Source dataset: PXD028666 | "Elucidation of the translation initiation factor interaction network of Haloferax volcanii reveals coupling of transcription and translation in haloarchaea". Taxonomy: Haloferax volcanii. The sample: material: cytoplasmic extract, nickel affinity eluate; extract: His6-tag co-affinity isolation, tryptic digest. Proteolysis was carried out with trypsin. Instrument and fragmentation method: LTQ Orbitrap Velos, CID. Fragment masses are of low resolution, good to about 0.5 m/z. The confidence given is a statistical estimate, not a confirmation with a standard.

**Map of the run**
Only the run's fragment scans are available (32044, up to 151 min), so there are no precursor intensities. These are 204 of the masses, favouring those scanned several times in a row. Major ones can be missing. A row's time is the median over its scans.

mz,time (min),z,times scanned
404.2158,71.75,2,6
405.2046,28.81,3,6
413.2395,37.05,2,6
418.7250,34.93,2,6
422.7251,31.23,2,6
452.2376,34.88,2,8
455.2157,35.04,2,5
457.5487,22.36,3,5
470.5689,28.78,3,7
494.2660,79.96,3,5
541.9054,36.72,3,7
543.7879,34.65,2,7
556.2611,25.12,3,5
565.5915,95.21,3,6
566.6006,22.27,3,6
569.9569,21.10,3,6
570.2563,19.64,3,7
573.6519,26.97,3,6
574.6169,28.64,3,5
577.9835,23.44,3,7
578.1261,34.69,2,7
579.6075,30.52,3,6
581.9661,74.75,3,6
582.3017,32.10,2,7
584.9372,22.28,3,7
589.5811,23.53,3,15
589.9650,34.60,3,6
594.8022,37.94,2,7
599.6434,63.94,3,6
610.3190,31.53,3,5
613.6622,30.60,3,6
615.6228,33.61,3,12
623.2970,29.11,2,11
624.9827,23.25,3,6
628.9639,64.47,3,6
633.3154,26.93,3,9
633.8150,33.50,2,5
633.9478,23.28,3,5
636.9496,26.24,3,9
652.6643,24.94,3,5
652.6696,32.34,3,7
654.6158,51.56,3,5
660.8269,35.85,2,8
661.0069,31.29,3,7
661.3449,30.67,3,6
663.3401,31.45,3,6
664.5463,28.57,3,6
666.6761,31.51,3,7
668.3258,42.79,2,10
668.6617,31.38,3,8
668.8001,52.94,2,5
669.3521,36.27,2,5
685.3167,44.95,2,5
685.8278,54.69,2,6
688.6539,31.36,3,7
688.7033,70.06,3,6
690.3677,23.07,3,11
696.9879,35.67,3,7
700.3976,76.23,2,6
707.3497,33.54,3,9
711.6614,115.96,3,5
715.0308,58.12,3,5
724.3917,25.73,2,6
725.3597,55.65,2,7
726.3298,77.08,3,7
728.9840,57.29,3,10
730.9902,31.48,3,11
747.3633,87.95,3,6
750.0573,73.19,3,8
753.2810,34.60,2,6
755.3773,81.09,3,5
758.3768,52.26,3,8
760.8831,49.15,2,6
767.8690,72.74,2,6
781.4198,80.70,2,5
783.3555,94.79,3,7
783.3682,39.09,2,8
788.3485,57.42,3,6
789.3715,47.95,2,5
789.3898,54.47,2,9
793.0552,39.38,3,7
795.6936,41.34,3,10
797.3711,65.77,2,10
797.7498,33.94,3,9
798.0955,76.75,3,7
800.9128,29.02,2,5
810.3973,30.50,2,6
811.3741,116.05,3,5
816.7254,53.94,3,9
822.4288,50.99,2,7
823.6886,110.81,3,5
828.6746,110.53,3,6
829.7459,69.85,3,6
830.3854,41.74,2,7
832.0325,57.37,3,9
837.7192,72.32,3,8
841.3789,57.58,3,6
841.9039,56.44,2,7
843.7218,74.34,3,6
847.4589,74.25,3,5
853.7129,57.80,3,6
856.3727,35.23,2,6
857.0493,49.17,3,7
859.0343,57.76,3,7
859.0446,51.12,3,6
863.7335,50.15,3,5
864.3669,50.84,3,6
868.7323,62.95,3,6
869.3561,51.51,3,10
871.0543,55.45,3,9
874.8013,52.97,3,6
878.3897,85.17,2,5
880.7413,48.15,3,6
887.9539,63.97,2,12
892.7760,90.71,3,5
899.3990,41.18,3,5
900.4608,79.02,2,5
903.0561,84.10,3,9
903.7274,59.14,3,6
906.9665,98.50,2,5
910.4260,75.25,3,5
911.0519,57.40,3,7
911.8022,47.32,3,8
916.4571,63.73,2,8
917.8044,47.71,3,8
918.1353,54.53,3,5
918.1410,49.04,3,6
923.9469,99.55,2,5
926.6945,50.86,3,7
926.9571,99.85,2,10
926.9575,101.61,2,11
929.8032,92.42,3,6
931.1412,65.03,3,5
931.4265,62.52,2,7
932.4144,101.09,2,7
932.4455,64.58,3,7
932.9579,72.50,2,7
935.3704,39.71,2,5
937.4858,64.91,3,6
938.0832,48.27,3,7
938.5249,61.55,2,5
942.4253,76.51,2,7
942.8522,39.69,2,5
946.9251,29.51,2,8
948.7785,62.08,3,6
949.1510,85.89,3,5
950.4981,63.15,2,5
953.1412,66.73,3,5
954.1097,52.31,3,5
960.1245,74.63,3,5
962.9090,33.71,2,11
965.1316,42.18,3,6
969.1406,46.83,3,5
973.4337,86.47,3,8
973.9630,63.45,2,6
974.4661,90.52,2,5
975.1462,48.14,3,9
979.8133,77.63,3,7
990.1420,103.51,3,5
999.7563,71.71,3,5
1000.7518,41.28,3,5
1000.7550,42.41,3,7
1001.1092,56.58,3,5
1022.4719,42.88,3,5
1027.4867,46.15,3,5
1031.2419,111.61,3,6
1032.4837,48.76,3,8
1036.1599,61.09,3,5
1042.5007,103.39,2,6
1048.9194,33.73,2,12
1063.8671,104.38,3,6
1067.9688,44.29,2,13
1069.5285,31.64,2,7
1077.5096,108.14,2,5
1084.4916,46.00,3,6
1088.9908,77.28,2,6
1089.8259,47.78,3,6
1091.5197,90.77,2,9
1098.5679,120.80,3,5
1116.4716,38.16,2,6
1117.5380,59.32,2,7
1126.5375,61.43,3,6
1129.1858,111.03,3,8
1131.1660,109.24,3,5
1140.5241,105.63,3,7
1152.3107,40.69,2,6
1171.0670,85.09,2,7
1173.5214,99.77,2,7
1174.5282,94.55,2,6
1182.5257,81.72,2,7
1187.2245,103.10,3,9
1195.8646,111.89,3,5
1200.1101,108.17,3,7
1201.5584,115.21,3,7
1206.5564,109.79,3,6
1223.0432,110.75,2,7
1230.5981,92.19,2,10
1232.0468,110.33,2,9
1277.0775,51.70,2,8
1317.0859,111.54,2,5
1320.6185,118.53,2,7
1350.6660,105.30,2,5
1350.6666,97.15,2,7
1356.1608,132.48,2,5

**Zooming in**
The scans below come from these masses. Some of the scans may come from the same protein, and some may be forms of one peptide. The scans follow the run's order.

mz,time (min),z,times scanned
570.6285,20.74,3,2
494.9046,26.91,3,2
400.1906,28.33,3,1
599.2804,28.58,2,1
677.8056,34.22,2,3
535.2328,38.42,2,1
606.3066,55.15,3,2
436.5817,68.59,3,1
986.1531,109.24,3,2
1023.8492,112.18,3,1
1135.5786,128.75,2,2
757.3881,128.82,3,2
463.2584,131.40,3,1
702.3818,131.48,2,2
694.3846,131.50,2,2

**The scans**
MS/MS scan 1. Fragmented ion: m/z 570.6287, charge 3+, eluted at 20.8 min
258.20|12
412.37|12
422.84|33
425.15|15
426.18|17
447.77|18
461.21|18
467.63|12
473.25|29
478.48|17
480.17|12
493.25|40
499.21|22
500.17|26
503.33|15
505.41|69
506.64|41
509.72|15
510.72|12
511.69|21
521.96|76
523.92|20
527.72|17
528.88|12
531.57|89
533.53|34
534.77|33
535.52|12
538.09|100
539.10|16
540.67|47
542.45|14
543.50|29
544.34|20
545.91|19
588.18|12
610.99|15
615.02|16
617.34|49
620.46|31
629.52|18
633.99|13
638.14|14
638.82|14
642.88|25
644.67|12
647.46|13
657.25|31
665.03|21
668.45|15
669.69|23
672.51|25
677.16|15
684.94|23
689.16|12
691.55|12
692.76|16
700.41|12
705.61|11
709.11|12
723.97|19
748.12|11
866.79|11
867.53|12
Peak labels: nothing assigned
Peptide call: unidentified

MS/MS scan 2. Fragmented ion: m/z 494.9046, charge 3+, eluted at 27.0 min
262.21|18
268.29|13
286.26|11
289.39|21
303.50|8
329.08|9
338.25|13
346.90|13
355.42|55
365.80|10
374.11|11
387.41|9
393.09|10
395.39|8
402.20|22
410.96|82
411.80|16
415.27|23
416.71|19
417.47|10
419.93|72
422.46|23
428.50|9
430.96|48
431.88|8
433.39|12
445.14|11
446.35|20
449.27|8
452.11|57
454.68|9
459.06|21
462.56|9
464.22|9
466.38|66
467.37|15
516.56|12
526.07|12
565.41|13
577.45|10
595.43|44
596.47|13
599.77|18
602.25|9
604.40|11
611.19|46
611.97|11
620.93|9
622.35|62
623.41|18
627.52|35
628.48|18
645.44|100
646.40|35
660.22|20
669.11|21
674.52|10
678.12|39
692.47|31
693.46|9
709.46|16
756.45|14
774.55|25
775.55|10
Peak labels: [(645.44, "b5+"), (419.93, "y6++"), (466.38, "y3+"), (452.11, "y10+++"), (355.42, "y5++"), (595.43, "y4+"), (646.40, "b5+ isotope"), (774.55, "b6+"), (415.27, "b3-H2O+"), (709.46, "y5+"), (467.37, "y3+ isotope"), (596.47, "y4+ isotope"), (268.29, "b2-H2O+"), (433.39, "b3+"), (526.07, "y8++"), (445.14, "b7++"), (286.26, "b2+"), (775.55, "b6+ isotope"), (303.50, "y2+")]
Peptide call: ERFPDENEYRK (confidence 99%)
Source protein: Aspartate carbamoyltransferase (pyrB, A0A558G866)

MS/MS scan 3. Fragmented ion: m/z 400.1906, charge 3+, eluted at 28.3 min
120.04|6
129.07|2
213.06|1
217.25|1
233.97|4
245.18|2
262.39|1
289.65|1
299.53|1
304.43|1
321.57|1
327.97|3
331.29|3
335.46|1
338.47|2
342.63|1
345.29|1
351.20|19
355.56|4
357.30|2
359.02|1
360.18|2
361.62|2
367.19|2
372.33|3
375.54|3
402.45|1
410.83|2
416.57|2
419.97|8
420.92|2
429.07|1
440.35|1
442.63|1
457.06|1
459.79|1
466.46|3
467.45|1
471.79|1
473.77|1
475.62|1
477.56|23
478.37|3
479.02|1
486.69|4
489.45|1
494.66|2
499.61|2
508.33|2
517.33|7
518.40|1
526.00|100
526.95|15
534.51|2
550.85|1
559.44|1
Peak labels: [(526.00, "y8++"), (477.56, "y7++"), (351.20, "y8+++"), (419.97, "y6++"), (466.46, "y3+"), (129.07, "y1-H2O+")]
Peptide call: FPDENEYRK with an M+1 precursor (confidence 95%)
Source protein: Aspartate carbamoyltransferase (pyrB, A0A558G866)

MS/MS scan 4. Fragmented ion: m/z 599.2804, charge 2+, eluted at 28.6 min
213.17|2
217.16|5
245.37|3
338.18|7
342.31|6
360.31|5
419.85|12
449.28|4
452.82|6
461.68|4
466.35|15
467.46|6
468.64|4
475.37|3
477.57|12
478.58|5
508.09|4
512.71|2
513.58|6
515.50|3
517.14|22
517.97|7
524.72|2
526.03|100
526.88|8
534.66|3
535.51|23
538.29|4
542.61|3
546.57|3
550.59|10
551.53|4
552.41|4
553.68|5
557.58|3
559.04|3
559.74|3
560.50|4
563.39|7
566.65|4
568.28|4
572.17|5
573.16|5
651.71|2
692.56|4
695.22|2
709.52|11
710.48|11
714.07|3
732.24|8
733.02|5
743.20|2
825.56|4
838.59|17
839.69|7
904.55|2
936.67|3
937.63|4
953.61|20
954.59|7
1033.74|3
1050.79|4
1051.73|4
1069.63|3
Compared with scan 2, the neutral mass is about 285.15 Da lighter. Recurring here: that scan's y3+, y5+, y6++ and y8++. Shifted by that mass: scan 2's b5+ to 360.31 (b3+ here).
Peak labels: [(526.03, "y8++"), (953.61, "y7+"), (838.59, "y6+"), (466.35, "y3+"), (419.85, "y6++"), (477.57, "y7++"), (709.52, "y5+"), (954.59, "y7+ isotope"), (839.69, "y6+ isotope"), (342.31, "b3-H2O+"), (467.46, "y3+ isotope"), (360.31, "b3+"), (692.56, "y5-NH3+"), (245.37, "b2+")]
Peptide call: FPDENEYRK (confidence 99%)
Source protein: Aspartate carbamoyltransferase (pyrB, A0A558G866)

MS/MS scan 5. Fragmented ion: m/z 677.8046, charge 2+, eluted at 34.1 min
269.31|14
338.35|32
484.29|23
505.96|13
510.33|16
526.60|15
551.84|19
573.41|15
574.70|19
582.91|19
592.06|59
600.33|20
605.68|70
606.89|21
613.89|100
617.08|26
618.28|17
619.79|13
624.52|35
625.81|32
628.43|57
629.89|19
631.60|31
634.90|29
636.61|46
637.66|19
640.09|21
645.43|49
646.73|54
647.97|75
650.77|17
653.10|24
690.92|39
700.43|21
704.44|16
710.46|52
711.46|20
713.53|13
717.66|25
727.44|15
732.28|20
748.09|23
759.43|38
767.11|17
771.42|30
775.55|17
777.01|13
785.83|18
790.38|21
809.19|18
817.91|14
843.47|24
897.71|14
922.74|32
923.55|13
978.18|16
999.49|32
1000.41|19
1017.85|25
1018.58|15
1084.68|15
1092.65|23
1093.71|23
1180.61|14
Peak labels: [(628.43, "b5-NH3+"), (710.46, "y5+"), (645.43, "b5+"), (338.35, "y2+"), (711.46, "y5+ isotope"), (1180.61, "b9+"), (269.31, "b2-NH3+")]
Peptide call: ERFPDENEYR (confidence 90%)
Source protein: Aspartate carbamoyltransferase (pyrB, A0A558G866)

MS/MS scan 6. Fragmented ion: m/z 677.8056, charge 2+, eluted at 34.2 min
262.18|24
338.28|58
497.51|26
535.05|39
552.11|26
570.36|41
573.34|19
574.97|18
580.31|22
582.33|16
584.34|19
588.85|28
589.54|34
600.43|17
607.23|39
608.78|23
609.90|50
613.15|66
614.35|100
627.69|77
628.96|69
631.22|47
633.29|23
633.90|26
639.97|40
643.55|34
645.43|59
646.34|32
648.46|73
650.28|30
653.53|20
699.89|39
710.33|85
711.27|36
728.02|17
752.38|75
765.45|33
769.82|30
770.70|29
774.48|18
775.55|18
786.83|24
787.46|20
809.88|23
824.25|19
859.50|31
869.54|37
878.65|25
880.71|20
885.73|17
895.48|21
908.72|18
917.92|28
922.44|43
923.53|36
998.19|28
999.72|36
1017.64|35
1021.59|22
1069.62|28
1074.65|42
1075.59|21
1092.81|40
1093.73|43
The same precursor as scan 5 and at about the same time. The peaks in common include that scan's b5+, y2+ and y5+.
Peak labels: [(710.33, "y5+"), (645.43, "b5+"), (338.28, "y2+"), (922.44, "y7+"), (711.27, "y5+ isotope"), (1017.64, "b8+"), (646.34, "b5+ isotope"), (1069.62, "y8+"), (774.48, "b6+")]
Peptide call: ERFPDENEYR (confidence 99%)
Source protein: Aspartate carbamoyltransferase (pyrB, A0A558G866)

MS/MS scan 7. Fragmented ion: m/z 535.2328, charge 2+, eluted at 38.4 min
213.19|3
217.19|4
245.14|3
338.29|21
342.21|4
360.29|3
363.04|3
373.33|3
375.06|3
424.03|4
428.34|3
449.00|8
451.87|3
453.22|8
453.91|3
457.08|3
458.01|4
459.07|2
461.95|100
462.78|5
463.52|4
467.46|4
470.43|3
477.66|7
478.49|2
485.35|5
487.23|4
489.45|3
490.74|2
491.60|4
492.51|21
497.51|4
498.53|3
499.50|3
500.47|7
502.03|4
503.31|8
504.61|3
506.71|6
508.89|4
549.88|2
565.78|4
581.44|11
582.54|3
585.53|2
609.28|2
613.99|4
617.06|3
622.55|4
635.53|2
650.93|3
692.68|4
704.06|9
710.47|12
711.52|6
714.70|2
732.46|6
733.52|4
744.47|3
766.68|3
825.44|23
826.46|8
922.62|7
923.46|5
Against scan 4, the neutral mass is about 128.10 Da lighter. The peaks in common include that scan's b3+. Moved by the same mass, divided by the ion's charge: scan 4's y3+ to 338.29 (y2+ here), y5+ to 581.44 (y4+ here), y6+ to 710.47 (y5+ here), y7+ to 825.44 (y6+ here), y8++ to 461.95 (y7++ here).
Peak labels: [(461.95, "y7++"), (825.44, "y6+"), (338.29, "y2+"), (710.47, "y5+"), (581.44, "y4+"), (826.46, "y6+ isotope"), (922.62, "y7+"), (732.46, "b6+"), (711.52, "y5+ isotope"), (923.46, "y7+ isotope"), (467.46, "y3+"), (342.21, "b3-H2O+"), (217.19, "a2+"), (489.45, "b4+"), (360.29, "b3+"), (582.54, "y4+ isotope")]
Peptide call: FPDENEYR (confidence 99%)
Source protein: Aspartate carbamoyltransferase (pyrB, A0A558G866)

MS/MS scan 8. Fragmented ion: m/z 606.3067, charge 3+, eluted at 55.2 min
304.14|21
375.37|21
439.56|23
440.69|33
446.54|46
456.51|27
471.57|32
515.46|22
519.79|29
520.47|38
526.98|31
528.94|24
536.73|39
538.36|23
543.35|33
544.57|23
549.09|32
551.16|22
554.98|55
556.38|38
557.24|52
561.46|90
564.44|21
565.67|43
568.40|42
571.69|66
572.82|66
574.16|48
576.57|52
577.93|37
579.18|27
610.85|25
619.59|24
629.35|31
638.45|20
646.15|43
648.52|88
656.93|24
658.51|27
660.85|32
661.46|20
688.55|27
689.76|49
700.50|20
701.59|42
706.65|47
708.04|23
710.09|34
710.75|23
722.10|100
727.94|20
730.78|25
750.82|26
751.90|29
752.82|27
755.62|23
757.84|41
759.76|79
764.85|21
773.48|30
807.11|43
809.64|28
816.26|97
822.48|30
Peak labels: [(722.10, "b14++"), (816.26, "y15++"), (561.46, "y5+"), (648.52, "y6+"), (759.76, "y14++"), (446.54, "y4+"), (757.84, "b15++"), (710.09, "y13++"), (456.51, "b5+"), (528.94, "b10++"), (304.14, "y2+"), (375.37, "y3+")]
Peptide call: SVIVGRDEEALSDAAER (confidence 99%)
Source protein: Gfo/Idh/MocA family oxidoreductase (JK351_04690, A0A8T5BZ64)

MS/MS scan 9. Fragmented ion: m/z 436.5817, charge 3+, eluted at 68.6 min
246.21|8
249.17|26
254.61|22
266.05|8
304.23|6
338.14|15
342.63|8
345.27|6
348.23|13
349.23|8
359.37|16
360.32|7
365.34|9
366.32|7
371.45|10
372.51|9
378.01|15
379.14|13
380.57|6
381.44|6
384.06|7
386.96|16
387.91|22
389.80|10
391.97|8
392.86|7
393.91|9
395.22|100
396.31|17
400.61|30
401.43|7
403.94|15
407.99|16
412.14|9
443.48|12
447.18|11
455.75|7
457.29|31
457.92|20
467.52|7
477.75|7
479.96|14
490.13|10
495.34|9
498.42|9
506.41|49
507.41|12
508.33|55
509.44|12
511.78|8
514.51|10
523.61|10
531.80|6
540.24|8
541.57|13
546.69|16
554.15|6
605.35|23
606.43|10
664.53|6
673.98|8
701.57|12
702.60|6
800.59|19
Peak labels: [(395.22, "y3+"), (508.33, "y4+"), (457.29, "b9++"), (400.61, "b8++"), (800.59, "b8+"), (396.31, "y3+ isotope"), (546.69, "y10++"), (338.14, "y2+"), (509.44, "y4+ isotope"), (664.53, "y6+"), (345.27, "b3+"), (304.23, "y5++")]
Peptide call: TDKLSVGVLGYR (confidence 99%)
Source protein: Gfo/Idh/MocA family oxidoreductase (JK351_04690, A0A8T5BZ64)

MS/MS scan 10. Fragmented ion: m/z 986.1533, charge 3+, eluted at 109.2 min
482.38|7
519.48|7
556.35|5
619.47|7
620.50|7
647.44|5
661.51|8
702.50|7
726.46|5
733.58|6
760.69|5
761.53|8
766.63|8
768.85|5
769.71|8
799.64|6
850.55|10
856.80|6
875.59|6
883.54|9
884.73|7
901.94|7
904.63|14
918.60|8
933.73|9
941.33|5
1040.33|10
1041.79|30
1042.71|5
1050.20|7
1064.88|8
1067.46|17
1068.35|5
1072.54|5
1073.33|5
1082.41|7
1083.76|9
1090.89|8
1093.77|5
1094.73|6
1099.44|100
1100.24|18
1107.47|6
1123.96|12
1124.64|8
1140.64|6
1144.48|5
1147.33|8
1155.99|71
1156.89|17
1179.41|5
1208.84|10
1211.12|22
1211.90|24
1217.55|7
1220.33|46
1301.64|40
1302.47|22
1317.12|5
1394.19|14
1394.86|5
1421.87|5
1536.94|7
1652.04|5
Peak labels: [(1099.44, "y20++"), (1155.99, "y21++"), (1041.79, "y19++"), (904.63, "y24-H2O+++"), (1208.84, "y10+"), (933.73, "y17++"), (482.38, "y4+"), (1536.94, "y14+"), (619.47, "y5+"), (733.58, "y13++"), (1394.86, "y12+"), (768.85, "y14++"), (647.44, "b6+"), (1093.77, "y9+")]
Peptide call: VAGQYQIDSETLDAAADDLTIM[Oxidation]HPLPR (confidence 99%)
Source protein: Aspartate carbamoyltransferase (pyrB, A0A558G866)

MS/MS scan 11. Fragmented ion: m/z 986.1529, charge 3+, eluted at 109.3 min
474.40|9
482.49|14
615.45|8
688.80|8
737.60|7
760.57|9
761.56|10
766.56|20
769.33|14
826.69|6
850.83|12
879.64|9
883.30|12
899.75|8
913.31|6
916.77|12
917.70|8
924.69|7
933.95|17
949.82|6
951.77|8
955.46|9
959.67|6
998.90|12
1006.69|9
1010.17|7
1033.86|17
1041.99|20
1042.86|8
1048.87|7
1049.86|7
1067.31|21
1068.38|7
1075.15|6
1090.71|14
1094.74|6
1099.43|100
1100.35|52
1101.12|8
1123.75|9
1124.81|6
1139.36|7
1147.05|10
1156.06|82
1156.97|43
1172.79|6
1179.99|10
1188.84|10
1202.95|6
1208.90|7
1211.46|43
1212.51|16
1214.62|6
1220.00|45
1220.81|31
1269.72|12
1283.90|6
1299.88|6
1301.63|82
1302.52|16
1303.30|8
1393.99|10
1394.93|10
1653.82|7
Same precursor as scan 10 and at about the same time. Recurring here: that scan's y4+, y10+, y12+, y14++, y17++, y19++, y20++ and y21++.
Peak labels: [(1099.43, "y20++"), (1156.06, "y21++"), (1220.00, "y22++"), (766.56, "y6+"), (1041.99, "y19++"), (933.95, "y17++"), (482.49, "y4+"), (769.33, "y14++"), (883.30, "y16++"), (1394.93, "y12+"), (1393.99, "y25++"), (879.64, "y7+"), (760.57, "b7+"), (1208.90, "y10+"), (737.60, "b14-H2O++"), (826.69, "y15++")]
Peptide call: VAGQYQIDSETLDAAADDLTIM[Oxidation]HPLPR (confidence 98%)
Source protein: Aspartate carbamoyltransferase (pyrB, A0A558G866)

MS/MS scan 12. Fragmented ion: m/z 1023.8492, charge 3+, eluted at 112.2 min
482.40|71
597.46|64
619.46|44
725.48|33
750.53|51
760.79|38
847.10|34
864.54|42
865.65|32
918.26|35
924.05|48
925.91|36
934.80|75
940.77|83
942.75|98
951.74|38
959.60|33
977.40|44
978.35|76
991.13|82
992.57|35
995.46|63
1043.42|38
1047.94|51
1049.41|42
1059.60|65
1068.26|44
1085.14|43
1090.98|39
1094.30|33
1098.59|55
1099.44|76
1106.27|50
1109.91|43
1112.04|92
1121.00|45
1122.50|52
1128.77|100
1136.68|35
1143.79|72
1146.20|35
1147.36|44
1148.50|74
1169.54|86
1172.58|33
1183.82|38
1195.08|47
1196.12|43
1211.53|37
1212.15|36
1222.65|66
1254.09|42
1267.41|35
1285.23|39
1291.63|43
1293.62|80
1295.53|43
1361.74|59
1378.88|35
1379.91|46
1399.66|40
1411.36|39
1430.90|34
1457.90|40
Peak labels: [(482.40, "y4+"), (750.53, "y6+"), (619.46, "y5+"), (1399.66, "b26++"), (1090.98, "y20++"), (760.79, "y14++"), (1211.53, "y22++"), (925.91, "y17++"), (1378.88, "y12+")]
Peptide call: KVAGQYQIDSETLDAAADDLTIMHPLPR with an M+1 precursor (confidence 50%); alternatively KVAGQYQ[Deamidated]IDSETLDAAADDLTIMHPLPR (confidence 30%); alternatively KVAGQ[Deamidated]YQIDSETLDAAADDLTIMHPLPR (confidence 5%)
Source protein: Aspartate carbamoyltransferase (pyrB, A0A558G866)

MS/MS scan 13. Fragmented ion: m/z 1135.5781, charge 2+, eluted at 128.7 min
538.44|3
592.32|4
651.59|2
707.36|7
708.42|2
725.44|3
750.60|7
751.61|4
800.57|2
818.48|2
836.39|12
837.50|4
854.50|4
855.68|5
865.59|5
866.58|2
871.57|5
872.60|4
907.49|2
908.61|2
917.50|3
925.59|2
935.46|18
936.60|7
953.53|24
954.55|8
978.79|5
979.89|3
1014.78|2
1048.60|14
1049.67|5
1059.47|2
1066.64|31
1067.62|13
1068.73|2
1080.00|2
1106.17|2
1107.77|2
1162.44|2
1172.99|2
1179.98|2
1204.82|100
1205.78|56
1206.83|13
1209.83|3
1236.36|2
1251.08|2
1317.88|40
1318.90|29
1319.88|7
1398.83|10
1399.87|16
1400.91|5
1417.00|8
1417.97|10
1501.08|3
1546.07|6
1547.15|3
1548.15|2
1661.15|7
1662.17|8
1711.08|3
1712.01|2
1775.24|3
Peak labels: [(1204.82, "y10+"), (1205.78, "y10+ isotope"), (1317.88, "y11+"), (1066.64, "b9+"), (1318.90, "y11+ isotope"), (953.53, "b8+"), (935.46, "b8-H2O+"), (1399.87, "y12-NH3+"), (1048.60, "b9-H2O+"), (1067.62, "b9+ isotope"), (836.39, "b7-H2O+"), (1417.00, "y12+"), (1662.17, "y14+ isotope"), (954.55, "b8+ isotope"), (750.60, "y6+"), (707.36, "b6-H2O+"), (1661.15, "y14+"), (936.60, "b8-H2O+ isotope"), (1546.07, "y13+"), (1400.91, "y12-NH3+ isotope"), (865.59, "y7+"), (978.79, "y8+"), (1049.67, "b9-H2O+ isotope"), (854.50, "b7+"), (592.32, "b5-H2O+"), (751.61, "y6+ isotope"), (725.44, "b6+"), (979.89, "y8+ isotope"), (538.44, "y4+"), (1547.15, "y13+ isotope"), (925.59, "a8+"), (866.58, "y7+ isotope"), (1107.77, "y9+"), (651.59, "y5+")]
Peptide call: EHTELDEVLPELDVLYVTR (confidence 99%)
Source protein: Aspartate carbamoyltransferase (pyrB, A0A558G866)

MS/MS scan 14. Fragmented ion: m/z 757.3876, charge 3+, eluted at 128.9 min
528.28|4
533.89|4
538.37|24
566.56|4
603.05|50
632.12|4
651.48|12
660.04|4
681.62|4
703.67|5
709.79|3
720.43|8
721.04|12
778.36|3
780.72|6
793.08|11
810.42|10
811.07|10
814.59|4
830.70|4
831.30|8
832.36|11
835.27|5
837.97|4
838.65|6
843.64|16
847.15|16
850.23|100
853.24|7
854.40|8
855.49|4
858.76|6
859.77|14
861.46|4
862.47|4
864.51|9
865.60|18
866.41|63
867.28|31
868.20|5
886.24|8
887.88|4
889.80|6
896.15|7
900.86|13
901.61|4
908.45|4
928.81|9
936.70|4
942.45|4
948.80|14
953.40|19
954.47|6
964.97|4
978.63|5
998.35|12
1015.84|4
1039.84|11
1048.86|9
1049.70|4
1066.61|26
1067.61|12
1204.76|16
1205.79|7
The same neutral mass as scan 13, at another charge and at about the same time. The peaks in common include that scan's b7+, b8+, b9+, y4+, y5+, y7+, y8+ and y10+.
Peak labels: [(603.05, "y10++"), (1066.61, "b9+"), (538.37, "y4+"), (953.40, "b8+"), (865.60, "y7+"), (1204.76, "y10+"), (948.80, "b16++"), (1067.61, "b9+ isotope"), (998.35, "b17++"), (651.48, "y5+"), (1039.84, "b18-H2O++"), (810.42, "b14++"), (1048.86, "b18++"), (854.40, "b7+"), (1205.79, "y10+ isotope"), (954.47, "b8+ isotope"), (978.63, "y8+"), (855.49, "b7+ isotope"), (533.89, "b9++")]
Peptide call: EHTELDEVLPELDVLYVTR (confidence 99%)
Source protein: Aspartate carbamoyltransferase (pyrB, A0A558G866)

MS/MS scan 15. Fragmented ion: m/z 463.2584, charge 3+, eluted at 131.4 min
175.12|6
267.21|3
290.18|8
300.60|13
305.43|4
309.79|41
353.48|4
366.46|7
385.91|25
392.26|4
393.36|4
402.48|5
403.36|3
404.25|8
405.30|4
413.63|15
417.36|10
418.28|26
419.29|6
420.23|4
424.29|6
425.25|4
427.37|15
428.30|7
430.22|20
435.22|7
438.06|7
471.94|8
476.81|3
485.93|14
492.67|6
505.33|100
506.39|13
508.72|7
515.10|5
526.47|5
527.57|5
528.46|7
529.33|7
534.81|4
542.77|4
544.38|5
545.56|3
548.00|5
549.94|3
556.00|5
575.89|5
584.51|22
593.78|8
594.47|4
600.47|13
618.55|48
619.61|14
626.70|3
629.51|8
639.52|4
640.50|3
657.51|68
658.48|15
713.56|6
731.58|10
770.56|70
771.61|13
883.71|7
Peak labels: [(505.33, "y4+"), (770.56, "b7+"), (657.51, "b6+"), (618.55, "y5+"), (309.79, "y5++"), (418.28, "y3+"), (385.91, "b7++"), (584.51, "y10-H2O++"), (658.48, "b6+ isotope"), (485.93, "b9++"), (619.61, "y5+ isotope"), (771.61, "b7+ isotope"), (600.47, "y5-H2O+"), (506.39, "y4+ isotope"), (731.58, "y6+"), (593.78, "y10++"), (290.18, "y2+"), (366.46, "y6++"), (883.71, "b8+"), (419.29, "y3+ isotope"), (544.38, "b5+"), (549.94, "b10++")]
Peptide call: MALLDILLSQDR (confidence 99%)
Source protein: Aspartate carbamoyltransferase (pyrB, A0A558G866)

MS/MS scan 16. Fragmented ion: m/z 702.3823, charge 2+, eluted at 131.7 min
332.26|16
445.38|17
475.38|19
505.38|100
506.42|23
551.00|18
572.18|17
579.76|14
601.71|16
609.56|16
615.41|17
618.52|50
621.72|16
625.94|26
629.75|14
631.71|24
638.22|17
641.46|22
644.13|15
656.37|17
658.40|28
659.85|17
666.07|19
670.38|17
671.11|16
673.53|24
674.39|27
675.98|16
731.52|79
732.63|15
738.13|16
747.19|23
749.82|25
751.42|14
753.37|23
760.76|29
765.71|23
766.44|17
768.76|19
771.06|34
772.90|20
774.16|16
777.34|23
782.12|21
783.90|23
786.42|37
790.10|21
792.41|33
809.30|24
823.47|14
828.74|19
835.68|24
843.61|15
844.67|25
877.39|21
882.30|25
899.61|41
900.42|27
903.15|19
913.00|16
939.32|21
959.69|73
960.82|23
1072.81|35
Relative to scan 15, the neutral mass is about 16.00 Da heavier. The peaks in common include scan 15's y4+, y5+ and y6+. Shifted by that mass: that scan's b6+ to 673.53, b8+ to 899.61.
Peak labels: [(505.38, "y4+"), (731.52, "y6+"), (959.69, "y8+"), (618.52, "y5+"), (899.61, "b8+"), (1072.81, "y9+"), (900.42, "b8+ isotope"), (844.67, "y7+"), (673.53, "b6+"), (506.42, "y4+ isotope"), (960.82, "y8+ isotope"), (445.38, "b4+"), (332.26, "b3+"), (732.63, "y6+ isotope")]
Peptide call: M[Oxidation]ALLDILLSQDR (confidence 99%)
Source protein: Aspartate carbamoyltransferase (pyrB, A0A558G866)

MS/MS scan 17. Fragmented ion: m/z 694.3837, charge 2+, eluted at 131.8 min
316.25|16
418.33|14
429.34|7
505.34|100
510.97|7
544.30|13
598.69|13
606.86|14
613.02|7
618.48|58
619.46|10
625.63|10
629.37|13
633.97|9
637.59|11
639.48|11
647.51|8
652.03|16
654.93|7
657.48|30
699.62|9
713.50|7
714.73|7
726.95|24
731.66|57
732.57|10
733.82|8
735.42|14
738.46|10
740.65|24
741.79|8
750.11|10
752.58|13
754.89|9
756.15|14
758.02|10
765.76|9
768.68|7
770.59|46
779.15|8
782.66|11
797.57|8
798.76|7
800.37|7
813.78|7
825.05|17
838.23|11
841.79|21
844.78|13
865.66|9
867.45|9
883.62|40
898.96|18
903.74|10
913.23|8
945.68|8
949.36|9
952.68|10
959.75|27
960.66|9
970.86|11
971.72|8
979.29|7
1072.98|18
The same neutral mass as scan 15, in a different charge state and at about the same time. Recurring here: scan 15's b5+, b6+, b7+, b8+, y3+, y4+, y5+ and y6+.
Peak labels: [(505.34, "y4+"), (618.48, "y5+"), (731.66, "y6+"), (770.59, "b7+"), (883.62, "b8+"), (657.48, "b6+"), (959.75, "y8+"), (316.25, "b3+"), (418.33, "y3+"), (544.30, "b5+"), (752.58, "b7-H2O+"), (639.48, "b6-H2O+"), (952.68, "b9-H2O+"), (732.57, "y6+ isotope"), (619.46, "y5+ isotope"), (960.66, "y8+ isotope"), (865.66, "b8-H2O+"), (713.50, "y6-H2O+"), (429.34, "b4+")]
Peptide call: MALLDILLSQDR (confidence 99%)
Source protein: Aspartate carbamoyltransferase (pyrB, A0A558G866)

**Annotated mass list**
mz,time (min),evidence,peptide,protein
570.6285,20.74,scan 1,unlabelled,-
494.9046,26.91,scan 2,ERFPDENEYRK,pyrB
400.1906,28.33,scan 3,FPDENEYRK with an M+1 precursor,pyrB
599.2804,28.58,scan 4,FPDENEYRK,pyrB
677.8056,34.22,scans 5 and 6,ERFPDENEYR,pyrB
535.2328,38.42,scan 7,FPDENEYR,pyrB
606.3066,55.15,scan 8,SVIVGRDEEALSDAAER,Gfo/Idh/MocA family oxidoreductase (A0A8T5BZ64)
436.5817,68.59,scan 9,TDKLSVGVLGYR,Gfo/Idh/MocA family oxidoreductase (A0A8T5BZ64)
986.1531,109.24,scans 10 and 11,VAGQYQIDSETLDAAADDLTIM[Oxidation]HPLPR,pyrB
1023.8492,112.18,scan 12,KVAGQYQIDSETLDAAADDLTIMHPLPR with an M+1 precursor (uncertain),pyrB
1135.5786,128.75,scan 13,EHTELDEVLPELDVLYVTR,pyrB
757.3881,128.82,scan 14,EHTELDEVLPELDVLYVTR,pyrB
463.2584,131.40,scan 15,MALLDILLSQDR,pyrB
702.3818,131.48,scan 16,M[Oxidation]ALLDILLSQDR,pyrB
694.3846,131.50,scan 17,MALLDILLSQDR,pyrB

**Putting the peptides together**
- Scans 2, 3, 4, 5, 6, 7, 10, 11, 12, 13, 14, 15, 16 and 17: 8 peptides of Aspartate carbamoyltransferase (pyrB, A0A558G866). These scans cover residues 206-224, 228-265 and 293-304 of its 304 residues.
- Scans 8 and 9: 2 peptides of Gfo/Idh/MocA family oxidoreductase (JK351_04690, A0A8T5BZ64). These scans cover residues 2-13 and 39-55 of its 372 residues.